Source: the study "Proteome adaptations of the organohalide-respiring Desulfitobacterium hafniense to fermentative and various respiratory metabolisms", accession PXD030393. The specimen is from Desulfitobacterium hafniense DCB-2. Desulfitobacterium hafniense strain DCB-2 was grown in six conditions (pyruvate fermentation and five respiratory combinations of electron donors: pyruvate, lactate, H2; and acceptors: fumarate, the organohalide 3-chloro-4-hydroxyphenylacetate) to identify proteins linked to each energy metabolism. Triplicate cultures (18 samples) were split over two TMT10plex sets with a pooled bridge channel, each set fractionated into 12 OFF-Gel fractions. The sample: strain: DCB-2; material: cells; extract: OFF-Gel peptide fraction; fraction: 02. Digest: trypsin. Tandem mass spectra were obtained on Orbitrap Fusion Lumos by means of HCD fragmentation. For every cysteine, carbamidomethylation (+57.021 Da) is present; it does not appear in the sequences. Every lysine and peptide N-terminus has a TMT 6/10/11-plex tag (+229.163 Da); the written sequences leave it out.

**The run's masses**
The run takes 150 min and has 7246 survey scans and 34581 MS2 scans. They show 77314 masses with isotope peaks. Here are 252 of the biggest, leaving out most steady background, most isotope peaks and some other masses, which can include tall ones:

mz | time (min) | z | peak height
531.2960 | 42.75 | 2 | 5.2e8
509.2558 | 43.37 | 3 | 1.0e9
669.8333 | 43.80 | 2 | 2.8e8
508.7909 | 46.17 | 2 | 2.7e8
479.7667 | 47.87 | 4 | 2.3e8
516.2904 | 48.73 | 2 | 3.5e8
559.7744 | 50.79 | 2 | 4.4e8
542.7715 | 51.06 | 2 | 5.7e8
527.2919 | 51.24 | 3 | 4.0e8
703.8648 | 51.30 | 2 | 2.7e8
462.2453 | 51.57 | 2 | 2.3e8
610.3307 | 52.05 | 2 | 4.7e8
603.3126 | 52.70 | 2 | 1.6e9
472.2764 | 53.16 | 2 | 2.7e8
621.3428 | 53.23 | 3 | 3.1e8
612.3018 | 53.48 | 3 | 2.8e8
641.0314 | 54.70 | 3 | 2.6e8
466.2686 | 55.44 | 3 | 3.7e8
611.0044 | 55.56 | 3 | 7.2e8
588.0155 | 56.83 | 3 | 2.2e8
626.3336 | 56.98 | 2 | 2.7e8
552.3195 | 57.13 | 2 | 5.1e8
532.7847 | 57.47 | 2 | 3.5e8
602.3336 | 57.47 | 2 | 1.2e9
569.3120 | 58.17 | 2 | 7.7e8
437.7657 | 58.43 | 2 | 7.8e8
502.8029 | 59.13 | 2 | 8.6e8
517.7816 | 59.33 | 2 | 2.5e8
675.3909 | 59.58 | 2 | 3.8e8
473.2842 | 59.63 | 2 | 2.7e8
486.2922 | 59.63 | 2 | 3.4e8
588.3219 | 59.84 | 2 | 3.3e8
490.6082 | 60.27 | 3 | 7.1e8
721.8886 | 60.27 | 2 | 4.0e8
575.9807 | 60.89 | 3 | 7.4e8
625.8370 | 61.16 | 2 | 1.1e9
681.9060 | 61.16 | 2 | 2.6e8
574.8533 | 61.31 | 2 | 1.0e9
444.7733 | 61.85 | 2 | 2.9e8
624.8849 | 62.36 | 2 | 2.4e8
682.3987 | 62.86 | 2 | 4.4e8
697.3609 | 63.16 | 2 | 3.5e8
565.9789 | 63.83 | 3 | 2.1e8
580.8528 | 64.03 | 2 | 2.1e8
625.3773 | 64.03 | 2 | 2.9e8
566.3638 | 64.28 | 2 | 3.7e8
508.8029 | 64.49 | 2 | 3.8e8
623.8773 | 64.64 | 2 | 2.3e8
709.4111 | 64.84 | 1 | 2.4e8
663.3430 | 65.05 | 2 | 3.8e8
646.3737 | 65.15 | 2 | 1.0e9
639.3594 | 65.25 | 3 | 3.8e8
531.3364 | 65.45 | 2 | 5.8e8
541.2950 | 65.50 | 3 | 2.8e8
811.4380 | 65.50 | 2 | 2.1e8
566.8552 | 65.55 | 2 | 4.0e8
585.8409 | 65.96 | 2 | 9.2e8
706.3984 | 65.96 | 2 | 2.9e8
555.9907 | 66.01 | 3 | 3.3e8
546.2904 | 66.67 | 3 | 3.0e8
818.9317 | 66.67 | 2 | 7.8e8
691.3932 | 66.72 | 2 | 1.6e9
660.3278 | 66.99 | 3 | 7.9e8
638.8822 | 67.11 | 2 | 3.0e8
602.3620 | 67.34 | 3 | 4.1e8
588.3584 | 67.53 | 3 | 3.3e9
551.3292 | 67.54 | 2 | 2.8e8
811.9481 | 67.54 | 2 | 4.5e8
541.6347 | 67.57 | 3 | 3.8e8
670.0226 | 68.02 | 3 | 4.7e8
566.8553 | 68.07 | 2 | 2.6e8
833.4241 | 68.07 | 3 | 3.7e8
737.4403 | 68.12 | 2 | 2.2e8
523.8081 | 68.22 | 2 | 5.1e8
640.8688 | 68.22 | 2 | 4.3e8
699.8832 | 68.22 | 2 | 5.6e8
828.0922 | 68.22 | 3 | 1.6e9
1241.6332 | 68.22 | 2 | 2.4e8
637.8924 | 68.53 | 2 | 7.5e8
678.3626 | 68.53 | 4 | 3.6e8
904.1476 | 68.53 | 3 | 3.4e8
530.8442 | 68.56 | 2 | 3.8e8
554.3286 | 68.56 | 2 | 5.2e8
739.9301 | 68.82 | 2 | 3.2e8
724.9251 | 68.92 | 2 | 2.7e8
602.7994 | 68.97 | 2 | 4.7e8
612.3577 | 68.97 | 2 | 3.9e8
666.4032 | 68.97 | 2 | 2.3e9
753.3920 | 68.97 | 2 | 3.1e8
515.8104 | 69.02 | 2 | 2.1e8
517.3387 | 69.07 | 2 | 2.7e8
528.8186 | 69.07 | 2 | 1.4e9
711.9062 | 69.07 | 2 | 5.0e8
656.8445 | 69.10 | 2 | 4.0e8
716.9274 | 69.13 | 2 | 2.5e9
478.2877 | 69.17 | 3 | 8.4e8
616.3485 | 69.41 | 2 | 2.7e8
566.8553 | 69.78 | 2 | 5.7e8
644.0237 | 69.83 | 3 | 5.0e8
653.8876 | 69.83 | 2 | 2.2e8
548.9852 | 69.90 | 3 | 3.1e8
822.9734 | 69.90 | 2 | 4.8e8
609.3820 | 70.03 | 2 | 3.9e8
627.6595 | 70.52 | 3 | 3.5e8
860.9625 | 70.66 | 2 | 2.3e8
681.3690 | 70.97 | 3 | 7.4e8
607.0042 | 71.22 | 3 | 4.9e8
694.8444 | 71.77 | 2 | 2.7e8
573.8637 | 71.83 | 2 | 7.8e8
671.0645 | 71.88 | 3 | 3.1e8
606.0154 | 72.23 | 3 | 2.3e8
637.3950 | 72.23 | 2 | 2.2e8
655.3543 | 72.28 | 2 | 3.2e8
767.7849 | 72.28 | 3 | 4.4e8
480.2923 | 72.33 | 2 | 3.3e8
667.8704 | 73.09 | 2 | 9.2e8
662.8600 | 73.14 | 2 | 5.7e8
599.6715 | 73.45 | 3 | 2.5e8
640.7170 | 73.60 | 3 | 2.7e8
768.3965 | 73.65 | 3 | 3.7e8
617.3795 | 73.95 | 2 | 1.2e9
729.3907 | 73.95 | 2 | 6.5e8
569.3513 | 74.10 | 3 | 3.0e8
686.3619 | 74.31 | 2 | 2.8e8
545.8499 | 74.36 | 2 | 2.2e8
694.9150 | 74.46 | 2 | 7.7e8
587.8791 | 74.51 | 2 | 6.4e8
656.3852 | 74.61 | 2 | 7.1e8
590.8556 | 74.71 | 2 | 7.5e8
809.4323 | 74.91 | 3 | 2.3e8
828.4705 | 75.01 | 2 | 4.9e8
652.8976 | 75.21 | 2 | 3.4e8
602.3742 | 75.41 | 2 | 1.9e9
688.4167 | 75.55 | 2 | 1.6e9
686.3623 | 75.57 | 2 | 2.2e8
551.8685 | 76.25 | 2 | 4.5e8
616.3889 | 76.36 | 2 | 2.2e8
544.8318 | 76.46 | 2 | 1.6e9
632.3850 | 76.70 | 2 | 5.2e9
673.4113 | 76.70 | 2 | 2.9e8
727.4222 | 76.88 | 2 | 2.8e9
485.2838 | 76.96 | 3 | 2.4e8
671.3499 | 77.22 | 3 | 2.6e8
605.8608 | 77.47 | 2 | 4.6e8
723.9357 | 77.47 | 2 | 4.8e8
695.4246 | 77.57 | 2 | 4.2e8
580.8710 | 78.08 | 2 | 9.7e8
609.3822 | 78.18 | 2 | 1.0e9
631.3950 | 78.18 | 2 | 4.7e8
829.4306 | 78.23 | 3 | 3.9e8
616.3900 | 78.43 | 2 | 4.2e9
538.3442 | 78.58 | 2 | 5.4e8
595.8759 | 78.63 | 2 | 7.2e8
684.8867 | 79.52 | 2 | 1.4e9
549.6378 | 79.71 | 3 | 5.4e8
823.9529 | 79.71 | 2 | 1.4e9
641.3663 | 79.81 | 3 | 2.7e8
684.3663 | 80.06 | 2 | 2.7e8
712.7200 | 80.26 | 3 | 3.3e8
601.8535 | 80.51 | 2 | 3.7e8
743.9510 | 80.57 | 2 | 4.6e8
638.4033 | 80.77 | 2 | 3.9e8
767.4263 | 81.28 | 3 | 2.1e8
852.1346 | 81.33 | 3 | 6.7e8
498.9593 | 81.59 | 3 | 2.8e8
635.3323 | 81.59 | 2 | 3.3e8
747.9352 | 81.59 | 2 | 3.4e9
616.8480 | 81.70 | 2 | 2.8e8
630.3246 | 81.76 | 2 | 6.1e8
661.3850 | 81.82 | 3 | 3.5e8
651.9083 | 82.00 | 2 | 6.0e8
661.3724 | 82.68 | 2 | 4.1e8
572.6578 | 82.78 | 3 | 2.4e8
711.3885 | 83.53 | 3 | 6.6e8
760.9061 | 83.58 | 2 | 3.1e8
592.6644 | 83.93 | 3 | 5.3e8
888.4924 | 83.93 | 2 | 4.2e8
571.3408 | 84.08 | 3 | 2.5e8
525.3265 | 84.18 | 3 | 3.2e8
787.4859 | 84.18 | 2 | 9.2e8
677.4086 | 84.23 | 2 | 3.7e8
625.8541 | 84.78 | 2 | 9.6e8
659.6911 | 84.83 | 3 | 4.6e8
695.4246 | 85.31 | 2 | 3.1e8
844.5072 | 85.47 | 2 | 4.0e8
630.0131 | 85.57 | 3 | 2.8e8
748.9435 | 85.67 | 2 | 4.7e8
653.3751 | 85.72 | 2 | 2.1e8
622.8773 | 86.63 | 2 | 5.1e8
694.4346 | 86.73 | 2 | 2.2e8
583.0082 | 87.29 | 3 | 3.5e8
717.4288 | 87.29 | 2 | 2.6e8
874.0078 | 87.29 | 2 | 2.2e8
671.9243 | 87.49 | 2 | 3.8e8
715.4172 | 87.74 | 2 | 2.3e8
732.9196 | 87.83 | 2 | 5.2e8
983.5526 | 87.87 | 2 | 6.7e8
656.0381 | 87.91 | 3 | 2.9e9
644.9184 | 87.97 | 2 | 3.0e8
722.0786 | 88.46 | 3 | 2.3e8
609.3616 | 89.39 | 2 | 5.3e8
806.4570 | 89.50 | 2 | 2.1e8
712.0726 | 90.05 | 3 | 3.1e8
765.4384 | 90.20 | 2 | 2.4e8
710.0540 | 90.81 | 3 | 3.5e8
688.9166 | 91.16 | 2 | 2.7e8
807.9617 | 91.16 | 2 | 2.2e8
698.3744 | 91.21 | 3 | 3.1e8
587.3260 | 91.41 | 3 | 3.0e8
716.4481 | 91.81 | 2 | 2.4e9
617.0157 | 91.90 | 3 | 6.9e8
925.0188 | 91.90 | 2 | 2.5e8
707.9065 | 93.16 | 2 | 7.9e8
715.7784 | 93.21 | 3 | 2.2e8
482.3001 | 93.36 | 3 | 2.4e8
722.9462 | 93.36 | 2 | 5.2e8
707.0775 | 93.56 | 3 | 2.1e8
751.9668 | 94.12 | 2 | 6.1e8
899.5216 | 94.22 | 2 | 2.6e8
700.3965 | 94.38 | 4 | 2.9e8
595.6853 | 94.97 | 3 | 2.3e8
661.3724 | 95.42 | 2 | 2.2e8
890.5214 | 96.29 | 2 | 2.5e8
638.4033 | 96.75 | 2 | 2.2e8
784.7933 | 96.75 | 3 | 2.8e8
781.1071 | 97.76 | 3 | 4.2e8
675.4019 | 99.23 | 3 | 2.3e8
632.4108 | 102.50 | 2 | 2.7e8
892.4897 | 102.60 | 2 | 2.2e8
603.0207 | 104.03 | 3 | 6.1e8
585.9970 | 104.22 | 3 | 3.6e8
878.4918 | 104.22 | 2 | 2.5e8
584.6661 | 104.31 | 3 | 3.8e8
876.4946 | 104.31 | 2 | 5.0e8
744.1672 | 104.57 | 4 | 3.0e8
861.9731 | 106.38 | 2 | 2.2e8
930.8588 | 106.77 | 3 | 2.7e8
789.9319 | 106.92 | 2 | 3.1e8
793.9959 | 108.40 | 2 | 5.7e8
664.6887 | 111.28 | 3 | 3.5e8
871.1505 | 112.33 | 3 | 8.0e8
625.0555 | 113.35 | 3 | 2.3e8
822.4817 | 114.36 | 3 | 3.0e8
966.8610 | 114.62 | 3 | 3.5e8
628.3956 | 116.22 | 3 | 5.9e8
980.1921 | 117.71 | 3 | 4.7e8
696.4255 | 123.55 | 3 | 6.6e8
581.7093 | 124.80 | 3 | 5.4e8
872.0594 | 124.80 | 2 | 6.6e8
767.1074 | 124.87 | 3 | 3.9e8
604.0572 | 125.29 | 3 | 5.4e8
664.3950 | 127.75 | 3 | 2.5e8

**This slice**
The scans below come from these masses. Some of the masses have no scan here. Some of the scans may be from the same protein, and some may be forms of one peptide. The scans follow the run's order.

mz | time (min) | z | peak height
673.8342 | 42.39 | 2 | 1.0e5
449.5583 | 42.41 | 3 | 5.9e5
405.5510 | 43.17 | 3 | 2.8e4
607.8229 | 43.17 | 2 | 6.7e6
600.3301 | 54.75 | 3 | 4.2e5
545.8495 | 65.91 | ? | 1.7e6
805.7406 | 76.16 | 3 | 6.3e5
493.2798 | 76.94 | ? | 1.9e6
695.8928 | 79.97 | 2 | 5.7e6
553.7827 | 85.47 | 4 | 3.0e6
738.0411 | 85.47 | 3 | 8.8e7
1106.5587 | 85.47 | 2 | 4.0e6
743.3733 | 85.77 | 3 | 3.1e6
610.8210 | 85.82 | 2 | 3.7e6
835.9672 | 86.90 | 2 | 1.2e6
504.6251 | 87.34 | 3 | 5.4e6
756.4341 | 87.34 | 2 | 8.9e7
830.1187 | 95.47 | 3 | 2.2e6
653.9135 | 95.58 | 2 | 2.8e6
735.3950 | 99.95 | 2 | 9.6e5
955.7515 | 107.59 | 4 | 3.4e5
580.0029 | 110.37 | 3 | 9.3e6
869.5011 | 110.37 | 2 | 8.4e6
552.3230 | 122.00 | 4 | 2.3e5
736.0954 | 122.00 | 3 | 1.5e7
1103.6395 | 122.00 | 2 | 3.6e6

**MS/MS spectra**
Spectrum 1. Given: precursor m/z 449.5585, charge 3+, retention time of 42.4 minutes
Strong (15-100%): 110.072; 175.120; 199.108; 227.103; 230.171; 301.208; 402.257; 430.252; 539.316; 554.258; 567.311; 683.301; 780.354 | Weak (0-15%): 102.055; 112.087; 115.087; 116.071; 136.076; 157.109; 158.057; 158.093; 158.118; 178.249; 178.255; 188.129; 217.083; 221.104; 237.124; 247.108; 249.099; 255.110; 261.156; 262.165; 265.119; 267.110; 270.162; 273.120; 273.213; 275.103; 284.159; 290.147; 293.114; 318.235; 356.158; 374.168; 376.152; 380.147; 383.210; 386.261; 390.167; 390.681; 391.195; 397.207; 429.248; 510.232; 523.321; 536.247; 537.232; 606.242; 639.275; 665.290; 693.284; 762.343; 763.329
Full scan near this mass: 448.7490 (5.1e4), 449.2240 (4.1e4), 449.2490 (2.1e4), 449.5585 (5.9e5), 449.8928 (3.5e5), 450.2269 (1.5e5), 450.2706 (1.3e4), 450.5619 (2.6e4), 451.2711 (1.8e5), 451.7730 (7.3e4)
Sequence: AEHPEYTDR
Chance of being right: 99%
What each peak is: 102.055 (imm E), 110.072 (imm H), 112.087 (imm R-NH3), 136.076 (imm Y), 157.109 (y1-H2O), 158.093 (y1-NH3), 175.120 (y1), 199.108 (int. PE-CO), 217.083 (int. TD), 227.103 (int. PE), 230.171 (cleaved tag), 237.124 (int. YT-CO), 247.108 (int. YT-H2O), 249.099 (int. EH-H2O), 265.119 (int. YT), 267.110 (int. EH), 273.120 (y2-NH3), 273.213 (a1), 275.103 (int. EY-H2O), 284.159 (b3^2+), 290.147 (y2), 293.114 (int. EY), 301.208 (b1), 374.168 (y3-NH3), 380.147 (int. YTD), 390.167 (int. PEY), 390.681 (y6^2+), 391.195 (y3), 397.207 (b5^2+), 402.257 (a2), 430.252 (b2), 536.247 (y4-H2O), 537.232 (y4-NH3), 539.316 (a3), 554.258 (y4), 567.311 (b3), 606.242 (int. PEYTD), 665.290 (y5-H2O), 683.301 (y5), 762.343 (y6-H2O), 763.329 (y6-NH3), 780.354 (y6)

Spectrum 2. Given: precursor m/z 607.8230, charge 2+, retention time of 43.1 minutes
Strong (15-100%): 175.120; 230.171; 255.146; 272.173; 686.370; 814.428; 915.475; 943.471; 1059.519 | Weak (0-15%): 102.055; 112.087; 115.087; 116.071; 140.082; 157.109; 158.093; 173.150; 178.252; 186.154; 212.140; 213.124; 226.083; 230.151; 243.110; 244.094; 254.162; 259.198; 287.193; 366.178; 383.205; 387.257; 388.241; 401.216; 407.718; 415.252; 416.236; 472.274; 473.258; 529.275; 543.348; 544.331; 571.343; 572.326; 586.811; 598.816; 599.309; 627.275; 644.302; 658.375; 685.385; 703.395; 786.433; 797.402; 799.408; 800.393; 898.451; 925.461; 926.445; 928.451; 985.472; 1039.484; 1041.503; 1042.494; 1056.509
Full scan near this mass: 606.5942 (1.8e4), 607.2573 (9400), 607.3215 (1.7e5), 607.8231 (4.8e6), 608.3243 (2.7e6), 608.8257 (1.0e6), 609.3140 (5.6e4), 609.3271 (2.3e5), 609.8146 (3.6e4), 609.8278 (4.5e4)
Sequence: GQGVN[Deamidated]QEPR
Chance of being right: 90%
Close rivals: GQGVNQ[Deamidated]EPR (5%)
What each peak is (top candidate): 102.055 (imm E), 112.087 (imm R-NH3), 157.109 (y1-H2O), 158.093 (y1-NH3), 175.120 (y1), 230.171 (cleaved tag), 244.094 (int. N[Deamidated]Q), 254.162 (y2-H2O), 255.146 (y2-NH3), 259.198 (a1), 272.173 (y2), 287.193 (b1), 383.205 (y3-H2O), 387.257 (a2), 401.216 (y3), 415.252 (b2), 472.274 (b3), 529.275 (y4), 543.348 (a4), 571.343 (b4), 598.816 (prec-H2O^2+), 599.309 (prec-NH3^2+), 627.275 (y5-NH3), 644.302 (y5), 658.375 (a5), 686.370 (b5), 786.433 (a6), 797.402 (b6-NH3), 800.393 (y7), 814.428 (b6), 915.475 (a7), 925.461 (b7-H2O), 926.445 (b7-NH3), 928.451 (y8), 943.471 (b7)

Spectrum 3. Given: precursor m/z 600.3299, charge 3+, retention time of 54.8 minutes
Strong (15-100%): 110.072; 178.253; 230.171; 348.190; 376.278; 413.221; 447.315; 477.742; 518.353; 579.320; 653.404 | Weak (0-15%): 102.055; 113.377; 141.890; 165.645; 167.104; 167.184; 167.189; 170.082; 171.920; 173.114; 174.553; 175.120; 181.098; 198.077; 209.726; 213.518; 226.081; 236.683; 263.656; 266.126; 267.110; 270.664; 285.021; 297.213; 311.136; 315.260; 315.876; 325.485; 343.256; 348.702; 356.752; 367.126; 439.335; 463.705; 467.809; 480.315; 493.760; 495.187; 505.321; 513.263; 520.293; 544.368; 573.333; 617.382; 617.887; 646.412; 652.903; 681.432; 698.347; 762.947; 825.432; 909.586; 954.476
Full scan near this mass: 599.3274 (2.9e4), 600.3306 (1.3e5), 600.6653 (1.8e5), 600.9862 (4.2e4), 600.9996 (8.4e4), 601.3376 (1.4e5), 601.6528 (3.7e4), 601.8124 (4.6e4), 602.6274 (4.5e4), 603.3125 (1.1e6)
Sequence: IHTDEEAQQAAK
Chance of being right: 99%
What each peak is: 102.055 (imm E), 110.072 (imm H), 230.171 (cleaved tag), 315.260 (a1), 343.256 (b1), 348.702 (b4^2+), 376.278 (y1), 413.221 (b5^2+), 447.315 (y2), 477.742 (b6^2+), 480.315 (b2), 513.263 (b7^2+), 518.353 (y3), 646.412 (y4), 825.432 (b5), 954.476 (b6)

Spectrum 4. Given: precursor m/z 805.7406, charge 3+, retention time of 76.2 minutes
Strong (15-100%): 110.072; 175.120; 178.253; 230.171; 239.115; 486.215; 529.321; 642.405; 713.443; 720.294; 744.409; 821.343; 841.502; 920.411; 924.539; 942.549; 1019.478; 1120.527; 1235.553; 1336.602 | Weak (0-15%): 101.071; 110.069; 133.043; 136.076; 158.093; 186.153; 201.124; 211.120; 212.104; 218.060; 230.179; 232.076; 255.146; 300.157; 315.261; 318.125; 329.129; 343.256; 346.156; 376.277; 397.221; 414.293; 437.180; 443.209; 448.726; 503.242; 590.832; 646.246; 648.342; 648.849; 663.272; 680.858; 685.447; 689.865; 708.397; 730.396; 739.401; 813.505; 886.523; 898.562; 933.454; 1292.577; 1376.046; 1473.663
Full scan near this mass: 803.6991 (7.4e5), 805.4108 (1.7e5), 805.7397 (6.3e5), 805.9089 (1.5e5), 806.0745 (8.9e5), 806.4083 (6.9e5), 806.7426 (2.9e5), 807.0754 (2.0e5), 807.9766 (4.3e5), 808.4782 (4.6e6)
Sequence: IADIAQTHTDTVVTGCPACR
Chance of being right: 99%
What each peak is: 101.071 (imm Q), 110.072 (imm H), 133.043 (imm C(cam)), 158.093 (y1-NH3), 175.120 (y1), 201.124 (int. TV), 211.120 (int. TH-CO), 218.060 (int. GC), 230.171 (cleaved tag), 232.076 (int. AC), 239.115 (int. TH), 300.157 (int. ADI), 315.261 (a1), 318.125 (y2-NH3), 329.129 (int. CPA), 343.256 (b1), 414.293 (b2), 486.215 (y4-NH3), 503.242 (y4), 529.321 (b3), 590.832 (b9^2+), 642.405 (b4), 646.246 (y5-NH3), 648.342 (b10^2+), 648.849 (b10^2+ isotope), 663.272 (y5), 685.447 (a5), 689.865 (b11-H2O^2+), 713.443 (b5), 720.294 (y6), 739.401 (b12-H2O^2+), 813.505 (a6), 821.343 (y7), 841.502 (b6), 920.411 (y8), 924.539 (b7-H2O), 942.549 (b7), 1019.478 (y9), 1120.527 (y10), 1235.553 (y11), 1336.602 (y12), 1473.663 (y13)

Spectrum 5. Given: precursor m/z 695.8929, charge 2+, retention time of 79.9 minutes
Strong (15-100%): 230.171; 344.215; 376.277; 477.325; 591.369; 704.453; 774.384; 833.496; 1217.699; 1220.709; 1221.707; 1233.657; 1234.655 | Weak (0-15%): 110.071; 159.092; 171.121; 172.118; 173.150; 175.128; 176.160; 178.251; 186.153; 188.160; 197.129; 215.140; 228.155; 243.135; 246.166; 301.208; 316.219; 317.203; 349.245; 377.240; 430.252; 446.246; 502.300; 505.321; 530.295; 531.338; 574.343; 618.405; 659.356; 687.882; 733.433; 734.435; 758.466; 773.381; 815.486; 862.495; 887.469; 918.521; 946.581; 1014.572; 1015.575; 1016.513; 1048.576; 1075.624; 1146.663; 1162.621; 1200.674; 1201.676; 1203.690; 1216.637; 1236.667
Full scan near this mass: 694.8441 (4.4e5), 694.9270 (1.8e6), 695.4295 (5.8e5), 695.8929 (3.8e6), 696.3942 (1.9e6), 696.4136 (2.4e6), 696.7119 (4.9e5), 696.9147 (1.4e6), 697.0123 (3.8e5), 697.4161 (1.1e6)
Sequence: NWQDLEK
Chance of being right: 99%
What each peak is: 159.092 (imm W), 230.171 (cleaved tag), 316.219 (a1), 344.215 (b1), 376.277 (y1), 502.300 (a2), 505.321 (y2), 530.295 (b2), 618.405 (y3), 733.433 (y4), 773.381 (b4)

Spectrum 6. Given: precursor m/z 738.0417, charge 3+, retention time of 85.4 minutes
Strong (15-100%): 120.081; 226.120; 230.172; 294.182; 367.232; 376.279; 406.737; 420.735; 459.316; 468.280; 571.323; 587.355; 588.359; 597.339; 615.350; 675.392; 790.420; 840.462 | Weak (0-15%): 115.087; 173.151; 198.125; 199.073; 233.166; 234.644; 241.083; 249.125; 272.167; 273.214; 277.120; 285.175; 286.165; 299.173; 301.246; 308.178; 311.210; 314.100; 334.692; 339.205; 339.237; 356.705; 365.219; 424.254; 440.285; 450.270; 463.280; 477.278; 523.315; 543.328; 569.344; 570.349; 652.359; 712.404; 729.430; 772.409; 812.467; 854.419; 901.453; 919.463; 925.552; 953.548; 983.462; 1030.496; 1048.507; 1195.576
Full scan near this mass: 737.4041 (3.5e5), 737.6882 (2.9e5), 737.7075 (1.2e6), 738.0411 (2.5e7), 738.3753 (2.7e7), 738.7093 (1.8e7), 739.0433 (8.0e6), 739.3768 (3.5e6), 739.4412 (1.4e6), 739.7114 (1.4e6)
Sequence: HTFPQIFEEDSEM[Oxidation]K
Chance of being right: 99%
What each peak is: 120.081 (imm F), 198.125 (int. PQ-CO), 226.120 (int. PQ), 230.172 (cleaved tag), 234.644 (b2^2+), 249.125 (int. TF), 277.120 (int. FE), 299.173 (b3-H2O^2+), 308.178 (b3^2+), 339.205 (int. PQI), 339.237 (a1), 356.705 (b4^2+), 367.232 (b1), 376.279 (y1), 420.735 (b5^2+), 440.285 (a2), 450.270 (b2-H2O), 459.316 (y2-CH4SO), 468.280 (b2), 477.278 (b6^2+), 523.315 (y2), 587.355 (a3), 588.359 (y3-CH4SO), 597.339 (b3-H2O), 615.350 (b3), 652.359 (y3), 675.392 (y4-CH4SO), 712.404 (b4), 790.420 (y5-CH4SO), 812.467 (a5), 840.462 (b5), 854.419 (y5), 919.463 (y6-CH4SO), 925.552 (a6), 953.548 (b6), 983.462 (y6), 1048.507 (y7-CH4SO), 1195.576 (y8-CH4SO)

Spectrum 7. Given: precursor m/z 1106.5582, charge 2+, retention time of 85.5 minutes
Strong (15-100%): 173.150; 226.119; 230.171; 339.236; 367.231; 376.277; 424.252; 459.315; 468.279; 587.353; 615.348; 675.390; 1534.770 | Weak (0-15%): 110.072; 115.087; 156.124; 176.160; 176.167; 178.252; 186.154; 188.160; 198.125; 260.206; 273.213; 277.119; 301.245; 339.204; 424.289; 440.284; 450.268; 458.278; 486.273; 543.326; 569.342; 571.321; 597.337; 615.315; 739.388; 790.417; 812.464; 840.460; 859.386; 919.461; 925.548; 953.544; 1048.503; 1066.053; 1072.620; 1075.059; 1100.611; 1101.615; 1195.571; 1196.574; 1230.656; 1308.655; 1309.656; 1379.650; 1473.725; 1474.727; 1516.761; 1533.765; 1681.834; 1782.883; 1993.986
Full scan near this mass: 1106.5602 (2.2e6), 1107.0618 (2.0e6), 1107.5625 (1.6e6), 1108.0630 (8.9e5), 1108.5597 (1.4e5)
Same neutral mass as scan 6, at another charge and at about the same time. Recurring here: scan 6's b1, b2, b3, b5, b6 and y1.
Sequence: HTFPQIFEEDSEM[Oxidation]K
Chance of being right: 99%
What each peak is: 110.072 (imm H), 230.171 (cleaved tag), 339.204 (int. PQI), 339.236 (a1), 367.231 (b1), 376.277 (y1), 440.284 (a2), 450.268 (b2-H2O), 459.315 (y2-CH4SO), 468.279 (b2), 486.273 (int. FPQI), 587.353 (a3), 597.337 (b3-H2O), 615.315 (int. PQIFE), 615.348 (b3), 675.390 (y4-CH4SO), 739.388 (y4), 790.417 (y5-CH4SO), 812.464 (a5), 840.460 (b5), 919.461 (y6-CH4SO), 925.548 (a6), 953.544 (b6), 1048.503 (y7-CH4SO), 1072.620 (a7), 1100.611 (b7), 1101.615 (b7 isotope), 1195.571 (y8-CH4SO), 1196.574 (y8-CH4SO isotope), 1308.655 (y9-CH4SO), 1309.656 (y9-CH4SO isotope), 1473.725 (b10), 1533.765 (y11-CH4SO)

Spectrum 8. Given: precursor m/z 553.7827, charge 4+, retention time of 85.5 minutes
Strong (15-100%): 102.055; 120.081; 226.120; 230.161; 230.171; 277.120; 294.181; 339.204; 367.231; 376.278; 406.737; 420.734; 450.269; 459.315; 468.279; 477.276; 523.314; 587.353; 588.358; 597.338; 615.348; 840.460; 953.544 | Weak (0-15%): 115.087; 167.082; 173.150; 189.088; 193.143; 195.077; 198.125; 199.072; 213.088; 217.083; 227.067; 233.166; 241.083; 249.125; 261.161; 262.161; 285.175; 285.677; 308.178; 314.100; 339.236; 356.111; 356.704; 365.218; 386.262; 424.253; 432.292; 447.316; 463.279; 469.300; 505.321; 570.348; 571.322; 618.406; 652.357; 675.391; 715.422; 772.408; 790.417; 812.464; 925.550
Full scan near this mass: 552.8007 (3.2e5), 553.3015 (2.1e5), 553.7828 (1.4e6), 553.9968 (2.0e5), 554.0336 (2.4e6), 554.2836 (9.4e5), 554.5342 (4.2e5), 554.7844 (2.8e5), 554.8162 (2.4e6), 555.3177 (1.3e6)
Same neutral mass as scan 7, at another charge and at about the same time. Shared peaks include that scan's b1, b2, b3, b5, b6 and y1.
Sequence: HTFPQIFEEDSEM[Oxidation]K
Chance of being right: 99%
What each peak is: 102.055 (imm E), 120.081 (imm F), 189.088 (int. SE-CO), 198.125 (int. PQ-CO), 199.072 (int. SE-H2O), 217.083 (int. SE), 226.120 (int. PQ), 230.161 (y2-CH4SO^2+), 230.171 (cleaved tag), 233.166 (int. IF-CO), 249.125 (int. TF), 261.161 (int. IF), 262.161 (y2^2+), 277.120 (int. FE), 308.178 (b3^2+), 339.204 (int. PQI), 339.236 (a1), 356.704 (b4^2+), 367.231 (b1), 376.278 (y1), 420.734 (b5^2+), 450.269 (b2-H2O), 459.315 (y2-CH4SO), 468.279 (b2), 477.276 (b6^2+), 523.314 (y2), 587.353 (a3), 588.358 (y3-CH4SO), 597.338 (b3-H2O), 615.348 (b3), 652.357 (y3), 675.391 (y4-CH4SO), 790.417 (y5-CH4SO), 812.464 (a5), 840.460 (b5), 925.550 (a6), 953.544 (b6)

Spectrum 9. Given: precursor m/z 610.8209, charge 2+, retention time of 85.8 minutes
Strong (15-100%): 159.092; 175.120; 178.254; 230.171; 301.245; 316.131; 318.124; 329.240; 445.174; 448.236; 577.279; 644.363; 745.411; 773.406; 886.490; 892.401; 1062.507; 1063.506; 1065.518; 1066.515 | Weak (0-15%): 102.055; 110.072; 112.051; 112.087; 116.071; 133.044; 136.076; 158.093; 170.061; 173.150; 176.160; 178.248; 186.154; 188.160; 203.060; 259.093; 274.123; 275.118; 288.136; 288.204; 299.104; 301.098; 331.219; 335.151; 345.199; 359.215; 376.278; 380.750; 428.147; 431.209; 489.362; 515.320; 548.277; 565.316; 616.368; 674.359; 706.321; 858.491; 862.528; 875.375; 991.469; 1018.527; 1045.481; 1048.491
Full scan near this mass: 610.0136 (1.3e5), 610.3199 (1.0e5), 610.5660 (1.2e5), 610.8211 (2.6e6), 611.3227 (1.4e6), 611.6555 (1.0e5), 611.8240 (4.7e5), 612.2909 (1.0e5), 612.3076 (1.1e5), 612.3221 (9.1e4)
Sequence: VWEELCR
Chance of being right: 99%
What each peak is: 102.055 (imm E), 112.087 (imm R-NH3), 133.044 (imm C(cam)), 158.093 (y1-NH3), 159.092 (imm W), 175.120 (y1), 230.171 (cleaved tag), 259.093 (int. EE), 274.123 (int. LC), 288.136 (int. WE-CO), 301.245 (a1), 316.131 (int. WE), 318.124 (y2-NH3), 329.240 (b1), 335.151 (y2), 431.209 (y3-NH3), 445.174 (int. WEE), 448.236 (y3), 515.320 (b2), 577.279 (y4), 616.368 (a3), 644.363 (b3), 706.321 (y5), 745.411 (a4), 773.406 (b4), 858.491 (a5), 875.375 (y6-NH3), 886.490 (b5), 892.401 (y6)

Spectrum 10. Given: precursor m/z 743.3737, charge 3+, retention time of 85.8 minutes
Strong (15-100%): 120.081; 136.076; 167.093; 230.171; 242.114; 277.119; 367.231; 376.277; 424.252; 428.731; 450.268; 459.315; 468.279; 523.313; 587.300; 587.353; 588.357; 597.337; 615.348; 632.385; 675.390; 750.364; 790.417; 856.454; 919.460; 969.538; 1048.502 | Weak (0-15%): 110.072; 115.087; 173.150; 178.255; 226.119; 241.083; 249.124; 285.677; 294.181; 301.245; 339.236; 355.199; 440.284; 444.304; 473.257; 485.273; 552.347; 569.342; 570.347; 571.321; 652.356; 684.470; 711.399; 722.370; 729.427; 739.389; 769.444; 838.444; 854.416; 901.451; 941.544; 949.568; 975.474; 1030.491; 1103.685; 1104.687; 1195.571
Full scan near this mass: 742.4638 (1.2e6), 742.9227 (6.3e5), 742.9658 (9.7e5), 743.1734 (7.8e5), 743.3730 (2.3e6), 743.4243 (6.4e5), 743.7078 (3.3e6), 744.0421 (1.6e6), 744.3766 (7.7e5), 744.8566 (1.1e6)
Relative to scan 6, the neutral mass is about 16.00 Da heavier. Shared peaks include that scan's b1, b2, b3, y1, y2, y3 and y5. Moved by the same mass, divided by the ion's charge: that scan's b5 to 856.454, b5^2+ to 428.731, b6 to 969.538, b6^2+ to 485.273.
Sequence: HTFP[Oxidation]QIFEEDSEM[Oxidation]K
Chance of being right: 75%
What each peak is: 110.072 (imm H), 120.081 (imm F), 230.171 (cleaved tag), 242.114 (int. P[Oxidation]Q), 249.124 (int. TF), 277.119 (int. FE), 339.236 (a1), 355.199 (int. P[Oxidation]QI), 367.231 (b1), 376.277 (y1), 428.731 (b5^2+), 440.284 (a2), 450.268 (b2-H2O), 459.315 (y2-CH4SO), 468.279 (b2), 485.273 (b6^2+), 523.313 (y2), 587.353 (a3), 588.357 (y3-CH4SO), 597.337 (b3-H2O), 615.348 (b3), 652.356 (y3), 675.390 (y4-CH4SO), 739.389 (y4), 790.417 (y5-CH4SO), 838.444 (b5-H2O), 854.416 (y5), 856.454 (b5), 919.460 (y6-CH4SO), 941.544 (a6), 969.538 (b6), 1048.502 (y7-CH4SO), 1195.571 (y8-CH4SO)

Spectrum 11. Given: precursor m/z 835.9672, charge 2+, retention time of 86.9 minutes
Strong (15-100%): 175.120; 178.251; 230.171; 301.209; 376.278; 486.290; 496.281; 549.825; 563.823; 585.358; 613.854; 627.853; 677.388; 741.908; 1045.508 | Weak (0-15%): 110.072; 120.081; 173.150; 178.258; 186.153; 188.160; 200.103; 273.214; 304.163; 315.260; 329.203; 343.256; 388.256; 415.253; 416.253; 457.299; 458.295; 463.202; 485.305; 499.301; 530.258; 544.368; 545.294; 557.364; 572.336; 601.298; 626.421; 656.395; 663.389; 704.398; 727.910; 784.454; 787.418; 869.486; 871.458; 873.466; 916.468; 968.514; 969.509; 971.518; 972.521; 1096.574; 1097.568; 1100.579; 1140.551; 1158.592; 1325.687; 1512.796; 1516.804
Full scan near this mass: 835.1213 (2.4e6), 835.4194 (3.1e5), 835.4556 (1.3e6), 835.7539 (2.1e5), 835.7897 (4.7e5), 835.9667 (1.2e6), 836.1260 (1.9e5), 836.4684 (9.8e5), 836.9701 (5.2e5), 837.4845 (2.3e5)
Sequence: WEIEEELHK
Chance of being right: 99%
What each peak is: 110.072 (imm H), 230.171 (cleaved tag), 376.278 (y1), 388.256 (a1), 416.253 (b1), 545.294 (b2), 563.823 (y7^2+), 626.421 (y3), 787.418 (b4), 916.468 (b5), 1045.508 (b6), 1158.592 (b7)

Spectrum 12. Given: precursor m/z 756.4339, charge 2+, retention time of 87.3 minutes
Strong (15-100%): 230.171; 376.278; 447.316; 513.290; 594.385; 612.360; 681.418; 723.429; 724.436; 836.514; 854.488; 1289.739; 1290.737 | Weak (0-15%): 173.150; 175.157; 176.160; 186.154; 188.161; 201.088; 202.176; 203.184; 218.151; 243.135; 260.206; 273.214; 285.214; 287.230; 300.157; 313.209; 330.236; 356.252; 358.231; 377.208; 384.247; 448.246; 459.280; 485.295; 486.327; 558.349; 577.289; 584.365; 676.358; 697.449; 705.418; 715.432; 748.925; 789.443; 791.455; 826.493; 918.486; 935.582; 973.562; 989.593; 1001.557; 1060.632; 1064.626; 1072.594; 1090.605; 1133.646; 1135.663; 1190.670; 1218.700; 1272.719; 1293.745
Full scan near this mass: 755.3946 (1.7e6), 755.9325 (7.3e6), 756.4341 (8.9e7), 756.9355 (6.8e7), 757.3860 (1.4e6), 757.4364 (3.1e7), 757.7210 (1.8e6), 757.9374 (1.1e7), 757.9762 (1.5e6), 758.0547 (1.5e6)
Sequence: M[Oxidation]AEVIEFAK
Chance of being right: 99%
What each peak is: 230.171 (cleaved tag), 300.157 (int. AEV), 376.278 (y1), 377.208 (b1), 384.247 (b2-CH4SO), 447.316 (y2), 448.246 (b2), 513.290 (b3-CH4SO), 577.289 (b3), 594.385 (y3), 612.360 (b4-CH4SO), 676.358 (b4), 705.418 (y4-H2O), 723.429 (y4), 724.436 (prec-CH4SO^2+), 789.443 (b5), 836.514 (y5), 854.488 (b6-CH4SO), 918.486 (b6), 935.582 (y6), 1001.557 (b7-CH4SO), 1064.626 (y7), 1072.594 (b8-CH4SO), 1135.663 (y8)

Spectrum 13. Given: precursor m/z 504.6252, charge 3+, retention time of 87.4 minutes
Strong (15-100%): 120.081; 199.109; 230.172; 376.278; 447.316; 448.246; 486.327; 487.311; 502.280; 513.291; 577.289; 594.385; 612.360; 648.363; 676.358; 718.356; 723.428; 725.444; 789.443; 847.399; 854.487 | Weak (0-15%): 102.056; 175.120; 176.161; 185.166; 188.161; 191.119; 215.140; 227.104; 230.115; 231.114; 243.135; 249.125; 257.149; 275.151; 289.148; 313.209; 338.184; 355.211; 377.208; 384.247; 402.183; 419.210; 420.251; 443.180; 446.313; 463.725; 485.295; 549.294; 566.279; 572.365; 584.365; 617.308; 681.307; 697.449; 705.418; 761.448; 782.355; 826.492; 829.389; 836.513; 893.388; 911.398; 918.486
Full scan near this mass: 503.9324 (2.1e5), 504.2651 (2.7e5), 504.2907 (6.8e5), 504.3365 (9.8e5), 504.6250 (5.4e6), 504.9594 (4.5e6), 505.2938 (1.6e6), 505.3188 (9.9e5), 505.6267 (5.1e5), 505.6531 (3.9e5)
The same neutral mass as scan 12, at another charge and at about the same time. The peaks in common include scan 12's b4, b5, b6, y1, y2, y3, y4 and y5.
Sequence: M[Oxidation]AEVIEFAK
Chance of being right: 99%
What each peak is: 102.056 (imm E), 120.081 (imm F), 215.140 (int. IE-CO), 230.172 (cleaved tag), 243.135 (int. IE), 376.278 (y1), 377.208 (b1), 384.247 (b2-CH4SO), 420.251 (a2), 447.316 (y2), 448.246 (b2), 513.291 (b3-CH4SO), 549.294 (a3), 577.289 (b3), 594.385 (y3), 612.360 (b4-CH4SO), 648.363 (a4), 676.358 (b4), 705.418 (y4-H2O), 723.428 (y4), 725.444 (b5-CH4SO), 761.448 (a5), 789.443 (b5), 836.513 (y5), 854.487 (b6-CH4SO), 918.486 (b6)

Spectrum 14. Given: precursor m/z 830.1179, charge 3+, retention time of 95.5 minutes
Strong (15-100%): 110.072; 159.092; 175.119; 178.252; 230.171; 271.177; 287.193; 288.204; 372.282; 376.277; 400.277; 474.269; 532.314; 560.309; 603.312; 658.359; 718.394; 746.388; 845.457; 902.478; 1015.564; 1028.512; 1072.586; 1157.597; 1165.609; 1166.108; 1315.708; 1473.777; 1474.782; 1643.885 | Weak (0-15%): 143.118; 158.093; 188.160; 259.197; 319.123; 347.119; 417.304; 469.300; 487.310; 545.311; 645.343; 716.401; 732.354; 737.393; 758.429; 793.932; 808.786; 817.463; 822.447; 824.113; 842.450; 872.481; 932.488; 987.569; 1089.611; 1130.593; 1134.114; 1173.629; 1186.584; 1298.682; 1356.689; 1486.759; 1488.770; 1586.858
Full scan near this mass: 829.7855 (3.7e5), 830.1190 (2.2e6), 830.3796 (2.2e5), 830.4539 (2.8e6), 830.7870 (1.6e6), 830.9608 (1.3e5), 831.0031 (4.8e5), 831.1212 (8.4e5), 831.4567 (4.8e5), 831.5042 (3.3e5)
Sequence: GLCWVGLGTPEKEEGELR
Chance of being right: 99%
What each peak is: 158.093 (y1-NH3), 159.092 (imm W), 175.119 (y1), 230.171 (cleaved tag), 259.197 (a1), 271.177 (y2-NH3), 287.193 (b1), 288.204 (y2), 319.123 (int. CW-CO), 347.119 (int. CW), 372.282 (a2), 400.277 (b2), 469.300 (int. EK-H2O), 474.269 (y4), 487.310 (int. EK), 532.314 (a3), 545.311 (y7^2+), 560.309 (b3), 603.312 (y5), 658.359 (y9^2+), 718.394 (a4), 732.354 (y6), 737.393 (y11^2+), 746.388 (b4), 793.932 (y12^2+), 817.463 (a5), 822.447 (y13^2+), 824.113 (prec-H2O^3+), 842.450 (int. PEKEE), 845.457 (b5), 902.478 (b6), 987.569 (a7), 1015.564 (b7), 1072.586 (b8), 1089.611 (y7), 1173.629 (b9), 1298.682 (y9-NH3), 1315.708 (y9), 1473.777 (y11), 1474.782 (y11 isotope), 1586.858 (y12), 1643.885 (y13)

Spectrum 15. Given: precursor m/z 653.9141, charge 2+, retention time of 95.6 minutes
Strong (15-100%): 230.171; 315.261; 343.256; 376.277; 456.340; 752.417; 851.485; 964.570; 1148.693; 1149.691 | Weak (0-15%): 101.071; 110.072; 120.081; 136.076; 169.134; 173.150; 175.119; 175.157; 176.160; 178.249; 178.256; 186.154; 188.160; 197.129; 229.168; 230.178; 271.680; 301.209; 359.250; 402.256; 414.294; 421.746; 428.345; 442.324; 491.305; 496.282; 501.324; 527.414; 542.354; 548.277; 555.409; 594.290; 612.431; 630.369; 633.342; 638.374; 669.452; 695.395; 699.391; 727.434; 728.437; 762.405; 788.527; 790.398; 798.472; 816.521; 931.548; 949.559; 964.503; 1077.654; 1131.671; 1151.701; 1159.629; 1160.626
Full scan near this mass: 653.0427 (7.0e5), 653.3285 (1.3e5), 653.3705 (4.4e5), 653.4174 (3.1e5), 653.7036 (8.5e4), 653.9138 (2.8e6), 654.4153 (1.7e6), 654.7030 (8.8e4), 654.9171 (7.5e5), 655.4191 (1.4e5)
Sequence: LIVGGFDK
Chance of being right: 99%
What each peak is: 120.081 (imm F), 230.171 (cleaved tag), 315.261 (a1), 343.256 (b1), 359.250 (y1-NH3), 376.277 (y1), 428.345 (a2), 456.340 (b2), 491.305 (y2), 527.414 (a3), 555.409 (b3), 612.431 (b4), 638.374 (y3), 669.452 (b5), 695.395 (y4), 752.417 (y5), 788.527 (a6), 816.521 (b6), 851.485 (y6), 931.548 (b7), 964.570 (y7)

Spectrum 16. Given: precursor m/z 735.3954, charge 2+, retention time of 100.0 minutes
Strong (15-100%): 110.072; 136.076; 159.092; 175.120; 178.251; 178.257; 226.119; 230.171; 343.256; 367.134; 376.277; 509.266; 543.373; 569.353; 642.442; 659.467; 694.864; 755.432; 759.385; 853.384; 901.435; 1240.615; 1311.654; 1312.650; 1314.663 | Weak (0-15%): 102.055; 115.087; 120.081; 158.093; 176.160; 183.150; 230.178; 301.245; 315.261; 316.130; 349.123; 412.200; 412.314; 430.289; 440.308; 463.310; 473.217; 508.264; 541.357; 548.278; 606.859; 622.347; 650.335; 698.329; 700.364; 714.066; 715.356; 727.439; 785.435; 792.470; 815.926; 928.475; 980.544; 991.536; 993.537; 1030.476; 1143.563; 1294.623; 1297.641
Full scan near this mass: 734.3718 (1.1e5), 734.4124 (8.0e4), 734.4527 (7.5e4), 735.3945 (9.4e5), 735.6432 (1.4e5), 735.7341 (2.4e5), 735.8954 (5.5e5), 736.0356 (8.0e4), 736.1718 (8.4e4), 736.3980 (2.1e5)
Sequence: PLEWPQWER
Chance of being right: 99%
What each peak is: 102.055 (imm E), 158.093 (y1-NH3), 159.092 (imm W), 175.120 (y1), 230.171 (cleaved tag), 412.200 (int. WPQ), 412.314 (a2), 440.308 (b2), 473.217 (y3-NH3), 541.357 (a3), 569.353 (b3), 698.329 (y5-NH3), 715.356 (y5), 727.439 (a4), 755.432 (b4), 901.435 (y6), 980.544 (b6), 1030.476 (y7), 1143.563 (y8)

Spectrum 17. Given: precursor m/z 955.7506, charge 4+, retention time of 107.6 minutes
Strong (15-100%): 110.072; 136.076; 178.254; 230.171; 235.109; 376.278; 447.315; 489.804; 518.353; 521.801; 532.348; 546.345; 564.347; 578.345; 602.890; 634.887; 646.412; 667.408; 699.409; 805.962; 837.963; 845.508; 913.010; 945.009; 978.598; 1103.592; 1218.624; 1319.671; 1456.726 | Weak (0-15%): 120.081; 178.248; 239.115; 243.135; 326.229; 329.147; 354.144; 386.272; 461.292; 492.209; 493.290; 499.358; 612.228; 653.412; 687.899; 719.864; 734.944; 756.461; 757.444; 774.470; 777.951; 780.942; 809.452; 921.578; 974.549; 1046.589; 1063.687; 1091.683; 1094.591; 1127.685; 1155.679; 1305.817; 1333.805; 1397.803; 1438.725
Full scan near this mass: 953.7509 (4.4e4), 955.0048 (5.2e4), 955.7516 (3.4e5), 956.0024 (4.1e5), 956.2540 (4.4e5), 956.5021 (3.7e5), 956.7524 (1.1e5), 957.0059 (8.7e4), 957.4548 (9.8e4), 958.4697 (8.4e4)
Against scan 3, the neutral mass is about 2021.01 Da heavier. Recurring here: that scan's y1, y2, y3 and y4.
Sequence: RLPM[Oxidation]LEGILEYGGVDFSQIHTDEEAQQAAK
Chance of being right: 99%
What each peak is: 110.072 (imm H), 120.081 (imm F), 136.076 (imm Y), 230.171 (cleaved tag), 235.109 (int. FS), 239.115 (int. HT), 243.135 (int. LE), 329.147 (int. EAQ), 354.144 (int. HTD), 376.278 (y1), 386.272 (b1), 447.315 (y2), 493.290 (b6^2+), 499.358 (b2), 518.353 (y3), 521.801 (b7^2+), 578.345 (b8^2+), 634.887 (b9^2+), 646.412 (y4), 699.409 (b10^2+), 719.864 (y11-H2O^2+), 757.444 (y5-NH3), 774.470 (y5), 780.942 (b11^2+), 809.452 (b12^2+), 837.963 (b13^2+), 845.508 (y6), 921.578 (b6-CH4SO), 945.009 (b15^2+), 974.549 (y7), 978.598 (b7-CH4SO), 1091.683 (b8-CH4SO), 1103.592 (y8), 1127.685 (a8), 1155.679 (b8), 1218.624 (y9), 1319.671 (y10), 1333.805 (b10-CH4SO), 1397.803 (b10), 1438.725 (y11-H2O), 1456.726 (y11)

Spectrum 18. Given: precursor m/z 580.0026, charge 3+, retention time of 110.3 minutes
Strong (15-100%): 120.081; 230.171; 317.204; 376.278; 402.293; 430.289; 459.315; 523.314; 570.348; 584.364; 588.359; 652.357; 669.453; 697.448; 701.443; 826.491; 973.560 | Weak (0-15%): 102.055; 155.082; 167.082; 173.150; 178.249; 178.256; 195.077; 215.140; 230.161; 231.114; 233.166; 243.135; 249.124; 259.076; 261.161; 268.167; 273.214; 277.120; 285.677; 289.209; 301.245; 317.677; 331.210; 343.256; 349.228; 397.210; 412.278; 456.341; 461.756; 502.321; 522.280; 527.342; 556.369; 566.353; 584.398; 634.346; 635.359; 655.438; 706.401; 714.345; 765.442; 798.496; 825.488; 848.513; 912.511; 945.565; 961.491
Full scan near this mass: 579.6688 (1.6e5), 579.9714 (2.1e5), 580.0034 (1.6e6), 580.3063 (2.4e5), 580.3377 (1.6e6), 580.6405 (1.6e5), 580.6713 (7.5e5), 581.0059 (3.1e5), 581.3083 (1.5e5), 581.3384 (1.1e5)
Sequence: SIPGLEFIEM[Oxidation]K
Chance of being right: 99%
What each peak is: 102.055 (imm E), 120.081 (imm F), 155.082 (int. PG), 215.140 (int. LE-CO), 230.171 (cleaved tag), 233.166 (int. FI-CO), 243.135 (int. LE), 249.124 (int. EF-CO), 261.161 (int. FI), 268.167 (int. IPG), 277.120 (int. EF), 289.209 (a1), 317.204 (b1), 317.677 (y3-H2O^2+), 376.278 (y1), 397.210 (int. PGLE), 402.293 (a2), 412.278 (b2-H2O), 430.289 (b2), 459.315 (y2-CH4SO), 523.314 (y2), 527.342 (b3), 556.369 (a4), 566.353 (b4-H2O), 584.364 (b4), 588.359 (y3-CH4SO), 634.346 (y3-H2O), 652.357 (y3), 669.453 (a5), 697.448 (b5), 701.443 (y4-CH4SO), 765.442 (y4), 798.496 (a6), 826.491 (b6), 848.513 (y5-CH4SO), 912.511 (y5), 945.565 (a7), 973.560 (b7)

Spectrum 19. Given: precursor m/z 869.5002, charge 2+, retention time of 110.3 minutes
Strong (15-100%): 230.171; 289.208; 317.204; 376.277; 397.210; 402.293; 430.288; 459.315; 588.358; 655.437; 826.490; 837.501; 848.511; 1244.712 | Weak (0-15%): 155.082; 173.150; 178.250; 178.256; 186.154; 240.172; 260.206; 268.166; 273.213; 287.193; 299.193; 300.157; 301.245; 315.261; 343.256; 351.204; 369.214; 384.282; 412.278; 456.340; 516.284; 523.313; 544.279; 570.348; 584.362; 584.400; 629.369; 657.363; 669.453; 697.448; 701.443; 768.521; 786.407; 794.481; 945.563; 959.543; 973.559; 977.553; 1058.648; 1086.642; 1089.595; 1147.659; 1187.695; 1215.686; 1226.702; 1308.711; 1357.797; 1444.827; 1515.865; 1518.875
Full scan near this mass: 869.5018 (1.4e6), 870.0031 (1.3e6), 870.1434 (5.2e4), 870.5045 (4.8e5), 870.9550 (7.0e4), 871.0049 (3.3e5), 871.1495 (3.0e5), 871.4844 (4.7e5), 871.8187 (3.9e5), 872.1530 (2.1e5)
Same neutral mass as scan 18, in a different charge state and at about the same time. Shared peaks include that scan's b1, b2, b4, b5, b6, b7, y1 and y2.
Sequence: SIPGLEFIEM[Oxidation]K
Chance of being right: 99%
What each peak is: 230.171 (cleaved tag), 268.166 (int. IPG), 289.208 (a1), 300.157 (int. GLE), 317.204 (b1), 376.277 (y1), 397.210 (int. PGLE), 402.293 (a2), 412.278 (b2-H2O), 430.288 (b2), 459.315 (y2-CH4SO), 523.313 (y2), 544.279 (int. PGLEF), 584.362 (b4), 588.358 (y3-CH4SO), 657.363 (int. PGLEFI), 669.453 (a5), 697.448 (b5), 701.443 (y4-CH4SO), 826.490 (b6), 837.501 (prec-CH4SO^2+), 848.511 (y5-CH4SO), 945.563 (a7), 973.559 (b7), 977.553 (y6-CH4SO), 1058.648 (a8), 1086.642 (b8), 1147.659 (y8-CH4SO), 1187.695 (a9), 1215.686 (b9), 1244.712 (y9-CH4SO), 1308.711 (y9), 1357.797 (y10-CH4SO)

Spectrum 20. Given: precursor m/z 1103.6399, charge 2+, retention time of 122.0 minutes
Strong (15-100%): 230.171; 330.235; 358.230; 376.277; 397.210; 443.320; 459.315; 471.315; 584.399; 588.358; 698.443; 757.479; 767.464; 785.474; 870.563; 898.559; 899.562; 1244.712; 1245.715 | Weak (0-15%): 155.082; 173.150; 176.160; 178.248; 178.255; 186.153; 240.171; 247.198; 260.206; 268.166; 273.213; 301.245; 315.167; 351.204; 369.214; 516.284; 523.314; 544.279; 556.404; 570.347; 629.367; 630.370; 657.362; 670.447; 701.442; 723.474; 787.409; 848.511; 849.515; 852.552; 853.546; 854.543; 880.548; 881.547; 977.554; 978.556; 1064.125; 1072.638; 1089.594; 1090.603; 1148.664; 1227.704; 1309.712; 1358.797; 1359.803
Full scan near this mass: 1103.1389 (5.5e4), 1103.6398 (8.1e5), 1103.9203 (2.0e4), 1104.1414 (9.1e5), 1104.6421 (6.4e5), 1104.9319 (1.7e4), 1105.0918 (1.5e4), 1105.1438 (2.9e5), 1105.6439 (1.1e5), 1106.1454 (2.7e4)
Compared with scan 18, the neutral mass is about 468.28 Da heavier. Recurring here: scan 18's y1 and y2. Shifted by that mass: scan 18's b1 to 785.474 (b5 here), b2 to 898.559 (b6 here).
Sequence: QILNSIPGLEFIEM[Oxidation]K
Chance of being right: 99%
What each peak is: 155.082 (int. PG), 230.171 (cleaved tag), 268.166 (int. IPG), 315.167 (int. LNS), 330.235 (a1), 358.230 (b1), 376.277 (y1), 397.210 (int. PGLE), 443.320 (a2), 459.315 (y2-CH4SO), 471.315 (b2), 523.314 (y2), 544.279 (int. PGLEF), 556.404 (a3), 584.399 (b3), 588.358 (y3-CH4SO), 657.362 (int. PGLEFI), 670.447 (a4), 698.443 (b4), 701.442 (y4-CH4SO), 757.479 (a5), 767.464 (b5-H2O), 785.474 (b5), 848.511 (y5-CH4SO), 849.515 (y5-CH4SO isotope), 870.563 (a6), 880.548 (b6-H2O), 881.547 (b6-H2O isotope), 898.559 (b6), 899.562 (b6 isotope), 977.554 (y6-CH4SO), 1244.712 (y9-CH4SO)

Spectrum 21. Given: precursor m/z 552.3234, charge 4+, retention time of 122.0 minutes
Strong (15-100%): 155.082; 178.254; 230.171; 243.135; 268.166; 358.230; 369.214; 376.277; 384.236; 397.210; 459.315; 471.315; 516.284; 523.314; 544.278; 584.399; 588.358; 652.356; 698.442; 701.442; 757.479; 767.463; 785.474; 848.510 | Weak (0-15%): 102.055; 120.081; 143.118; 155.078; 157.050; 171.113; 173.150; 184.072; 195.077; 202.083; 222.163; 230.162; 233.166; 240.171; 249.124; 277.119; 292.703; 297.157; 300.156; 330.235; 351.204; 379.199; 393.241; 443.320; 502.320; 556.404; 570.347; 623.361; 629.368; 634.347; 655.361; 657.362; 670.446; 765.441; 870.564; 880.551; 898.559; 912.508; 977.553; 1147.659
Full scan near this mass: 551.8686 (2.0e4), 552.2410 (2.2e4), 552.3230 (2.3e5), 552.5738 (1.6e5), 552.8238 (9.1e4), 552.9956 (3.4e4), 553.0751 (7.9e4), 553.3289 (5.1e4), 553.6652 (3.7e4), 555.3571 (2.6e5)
Same neutral mass as scan 20, at another charge and at about the same time. Recurring here: that scan's b1, b2, b3, b4, b5, b6, y1 and y2.
Sequence: QILNSIPGLEFIEM[Oxidation]K
Chance of being right: 99%
What each peak is: 102.055 (imm E), 120.081 (imm F), 143.118 (int. GL-CO), 155.082 (int. PG), 171.113 (int. GL), 184.072 (int. NS-H2O), 202.083 (int. NS), 230.171 (cleaved tag), 243.135 (int. LE), 249.124 (int. EF-CO), 268.166 (int. IPG), 277.119 (int. EF), 300.156 (int. GLE), 330.235 (a1), 358.230 (b1), 376.277 (y1), 397.210 (int. PGLE), 443.320 (a2), 459.315 (y2-CH4SO), 471.315 (b2), 523.314 (y2), 544.278 (int. PGLEF), 556.404 (a3), 584.399 (b3), 588.358 (y3-CH4SO), 634.347 (y3-H2O), 652.356 (y3), 657.362 (int. PGLEFI), 670.446 (a4), 698.442 (b4), 701.442 (y4-CH4SO), 757.479 (a5), 765.441 (y4), 767.463 (b5-H2O), 785.474 (b5), 848.510 (y5-CH4SO), 870.564 (a6), 880.551 (b6-H2O), 898.559 (b6), 912.508 (y5), 977.553 (y6-CH4SO), 1147.659 (y8-CH4SO)

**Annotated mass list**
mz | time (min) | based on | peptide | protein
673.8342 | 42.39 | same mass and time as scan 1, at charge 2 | AEHPEYTDR | lysS
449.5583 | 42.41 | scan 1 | AEHPEYTDR | lysS
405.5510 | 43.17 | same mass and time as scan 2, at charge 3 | GQGVN[Deamidated]QEPR (site uncertain) | Glycolate oxidase iron-sulfur subunit (B8FWM0)
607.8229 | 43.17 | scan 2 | GQGVN[Deamidated]QEPR (site uncertain) | Glycolate oxidase iron-sulfur subunit (B8FWM0)
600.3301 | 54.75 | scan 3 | IHTDEEAQQAAK | lysS
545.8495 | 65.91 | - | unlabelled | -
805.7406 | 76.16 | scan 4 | IADIAQTHTDTVVTGCPACR | Glycolate oxidase iron-sulfur subunit (B8FWM0)
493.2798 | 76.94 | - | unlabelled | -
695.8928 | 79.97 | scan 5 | NWQDLEK | Methylated-DNA--protein-cysteine methyltransferase (B8G271)
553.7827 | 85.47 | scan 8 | HTFPQIFEEDSEM[Oxidation]K | Glycolate oxidase iron-sulfur subunit (B8FWM0)
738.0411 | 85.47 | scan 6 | HTFPQIFEEDSEM[Oxidation]K | Glycolate oxidase iron-sulfur subunit (B8FWM0)
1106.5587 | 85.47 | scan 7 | HTFPQIFEEDSEM[Oxidation]K | Glycolate oxidase iron-sulfur subunit (B8FWM0)
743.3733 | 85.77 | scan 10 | HTFP[Oxidation]QIFEEDSEM[Oxidation]K (uncertain) | Glycolate oxidase iron-sulfur subunit (B8FWM0), if the peptide is right
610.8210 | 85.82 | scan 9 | VWEELCR | Methylated-DNA--protein-cysteine methyltransferase (B8G271)
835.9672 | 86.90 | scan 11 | WEIEEELHK | Methylated-DNA--protein-cysteine methyltransferase (B8G271)
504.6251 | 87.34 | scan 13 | M[Oxidation]AEVIEFAK | Periplasmic solute binding protein (B8FY06)
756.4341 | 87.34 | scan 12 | M[Oxidation]AEVIEFAK | Periplasmic solute binding protein (B8FY06)
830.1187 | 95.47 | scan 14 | GLCWVGLGTPEKEEGELR | Methylated-DNA--protein-cysteine methyltransferase (B8G271)
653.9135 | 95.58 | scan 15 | LIVGGFDK | lysS
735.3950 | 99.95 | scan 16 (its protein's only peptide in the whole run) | PLEWPQWER | Metalloenzyme domain protein (B8G0M7) (rests on one peptide)
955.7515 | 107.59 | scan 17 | RLPM[Oxidation]LEGILEYGGVDFSQIHTDEEAQQAAK | lysS
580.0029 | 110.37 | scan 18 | SIPGLEFIEM[Oxidation]K | Glycolate oxidase iron-sulfur subunit (B8FWM0)
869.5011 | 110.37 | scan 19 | SIPGLEFIEM[Oxidation]K | Glycolate oxidase iron-sulfur subunit (B8FWM0)
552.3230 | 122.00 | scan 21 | QILNSIPGLEFIEM[Oxidation]K | Glycolate oxidase iron-sulfur subunit (B8FWM0)
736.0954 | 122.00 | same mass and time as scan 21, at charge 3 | QILNSIPGLEFIEM[Oxidation]K | Glycolate oxidase iron-sulfur subunit (B8FWM0)
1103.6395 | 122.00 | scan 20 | QILNSIPGLEFIEM[Oxidation]K | Glycolate oxidase iron-sulfur subunit (B8FWM0)

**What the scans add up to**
- Scans 1, 3, 15 and 17: 4 peptides of Lysine--tRNA ligase (lysS, B8FZE8). These scans cover residues 229-236, 308-337 and 386-394 of its 488 residues.
- Scans 2, 4, 6, 7, 8, 18, 19, 20 and 21: 5 peptides of Glycolate oxidase iron-sulfur subunit (Dhaf_4517, B8FWM0). These scans cover residues 266-279, 325-348 and 376-395 of its 434 residues. Scan 10 may belong here too.
- Scans 5, 9, 11 and 14: 4 peptides of Methylated-DNA--protein-cysteine methyltransferase (Dhaf_1333, B8G271). These scans cover residues 16-22, 180-188, 243-260 and 312-318 of its 391 residues.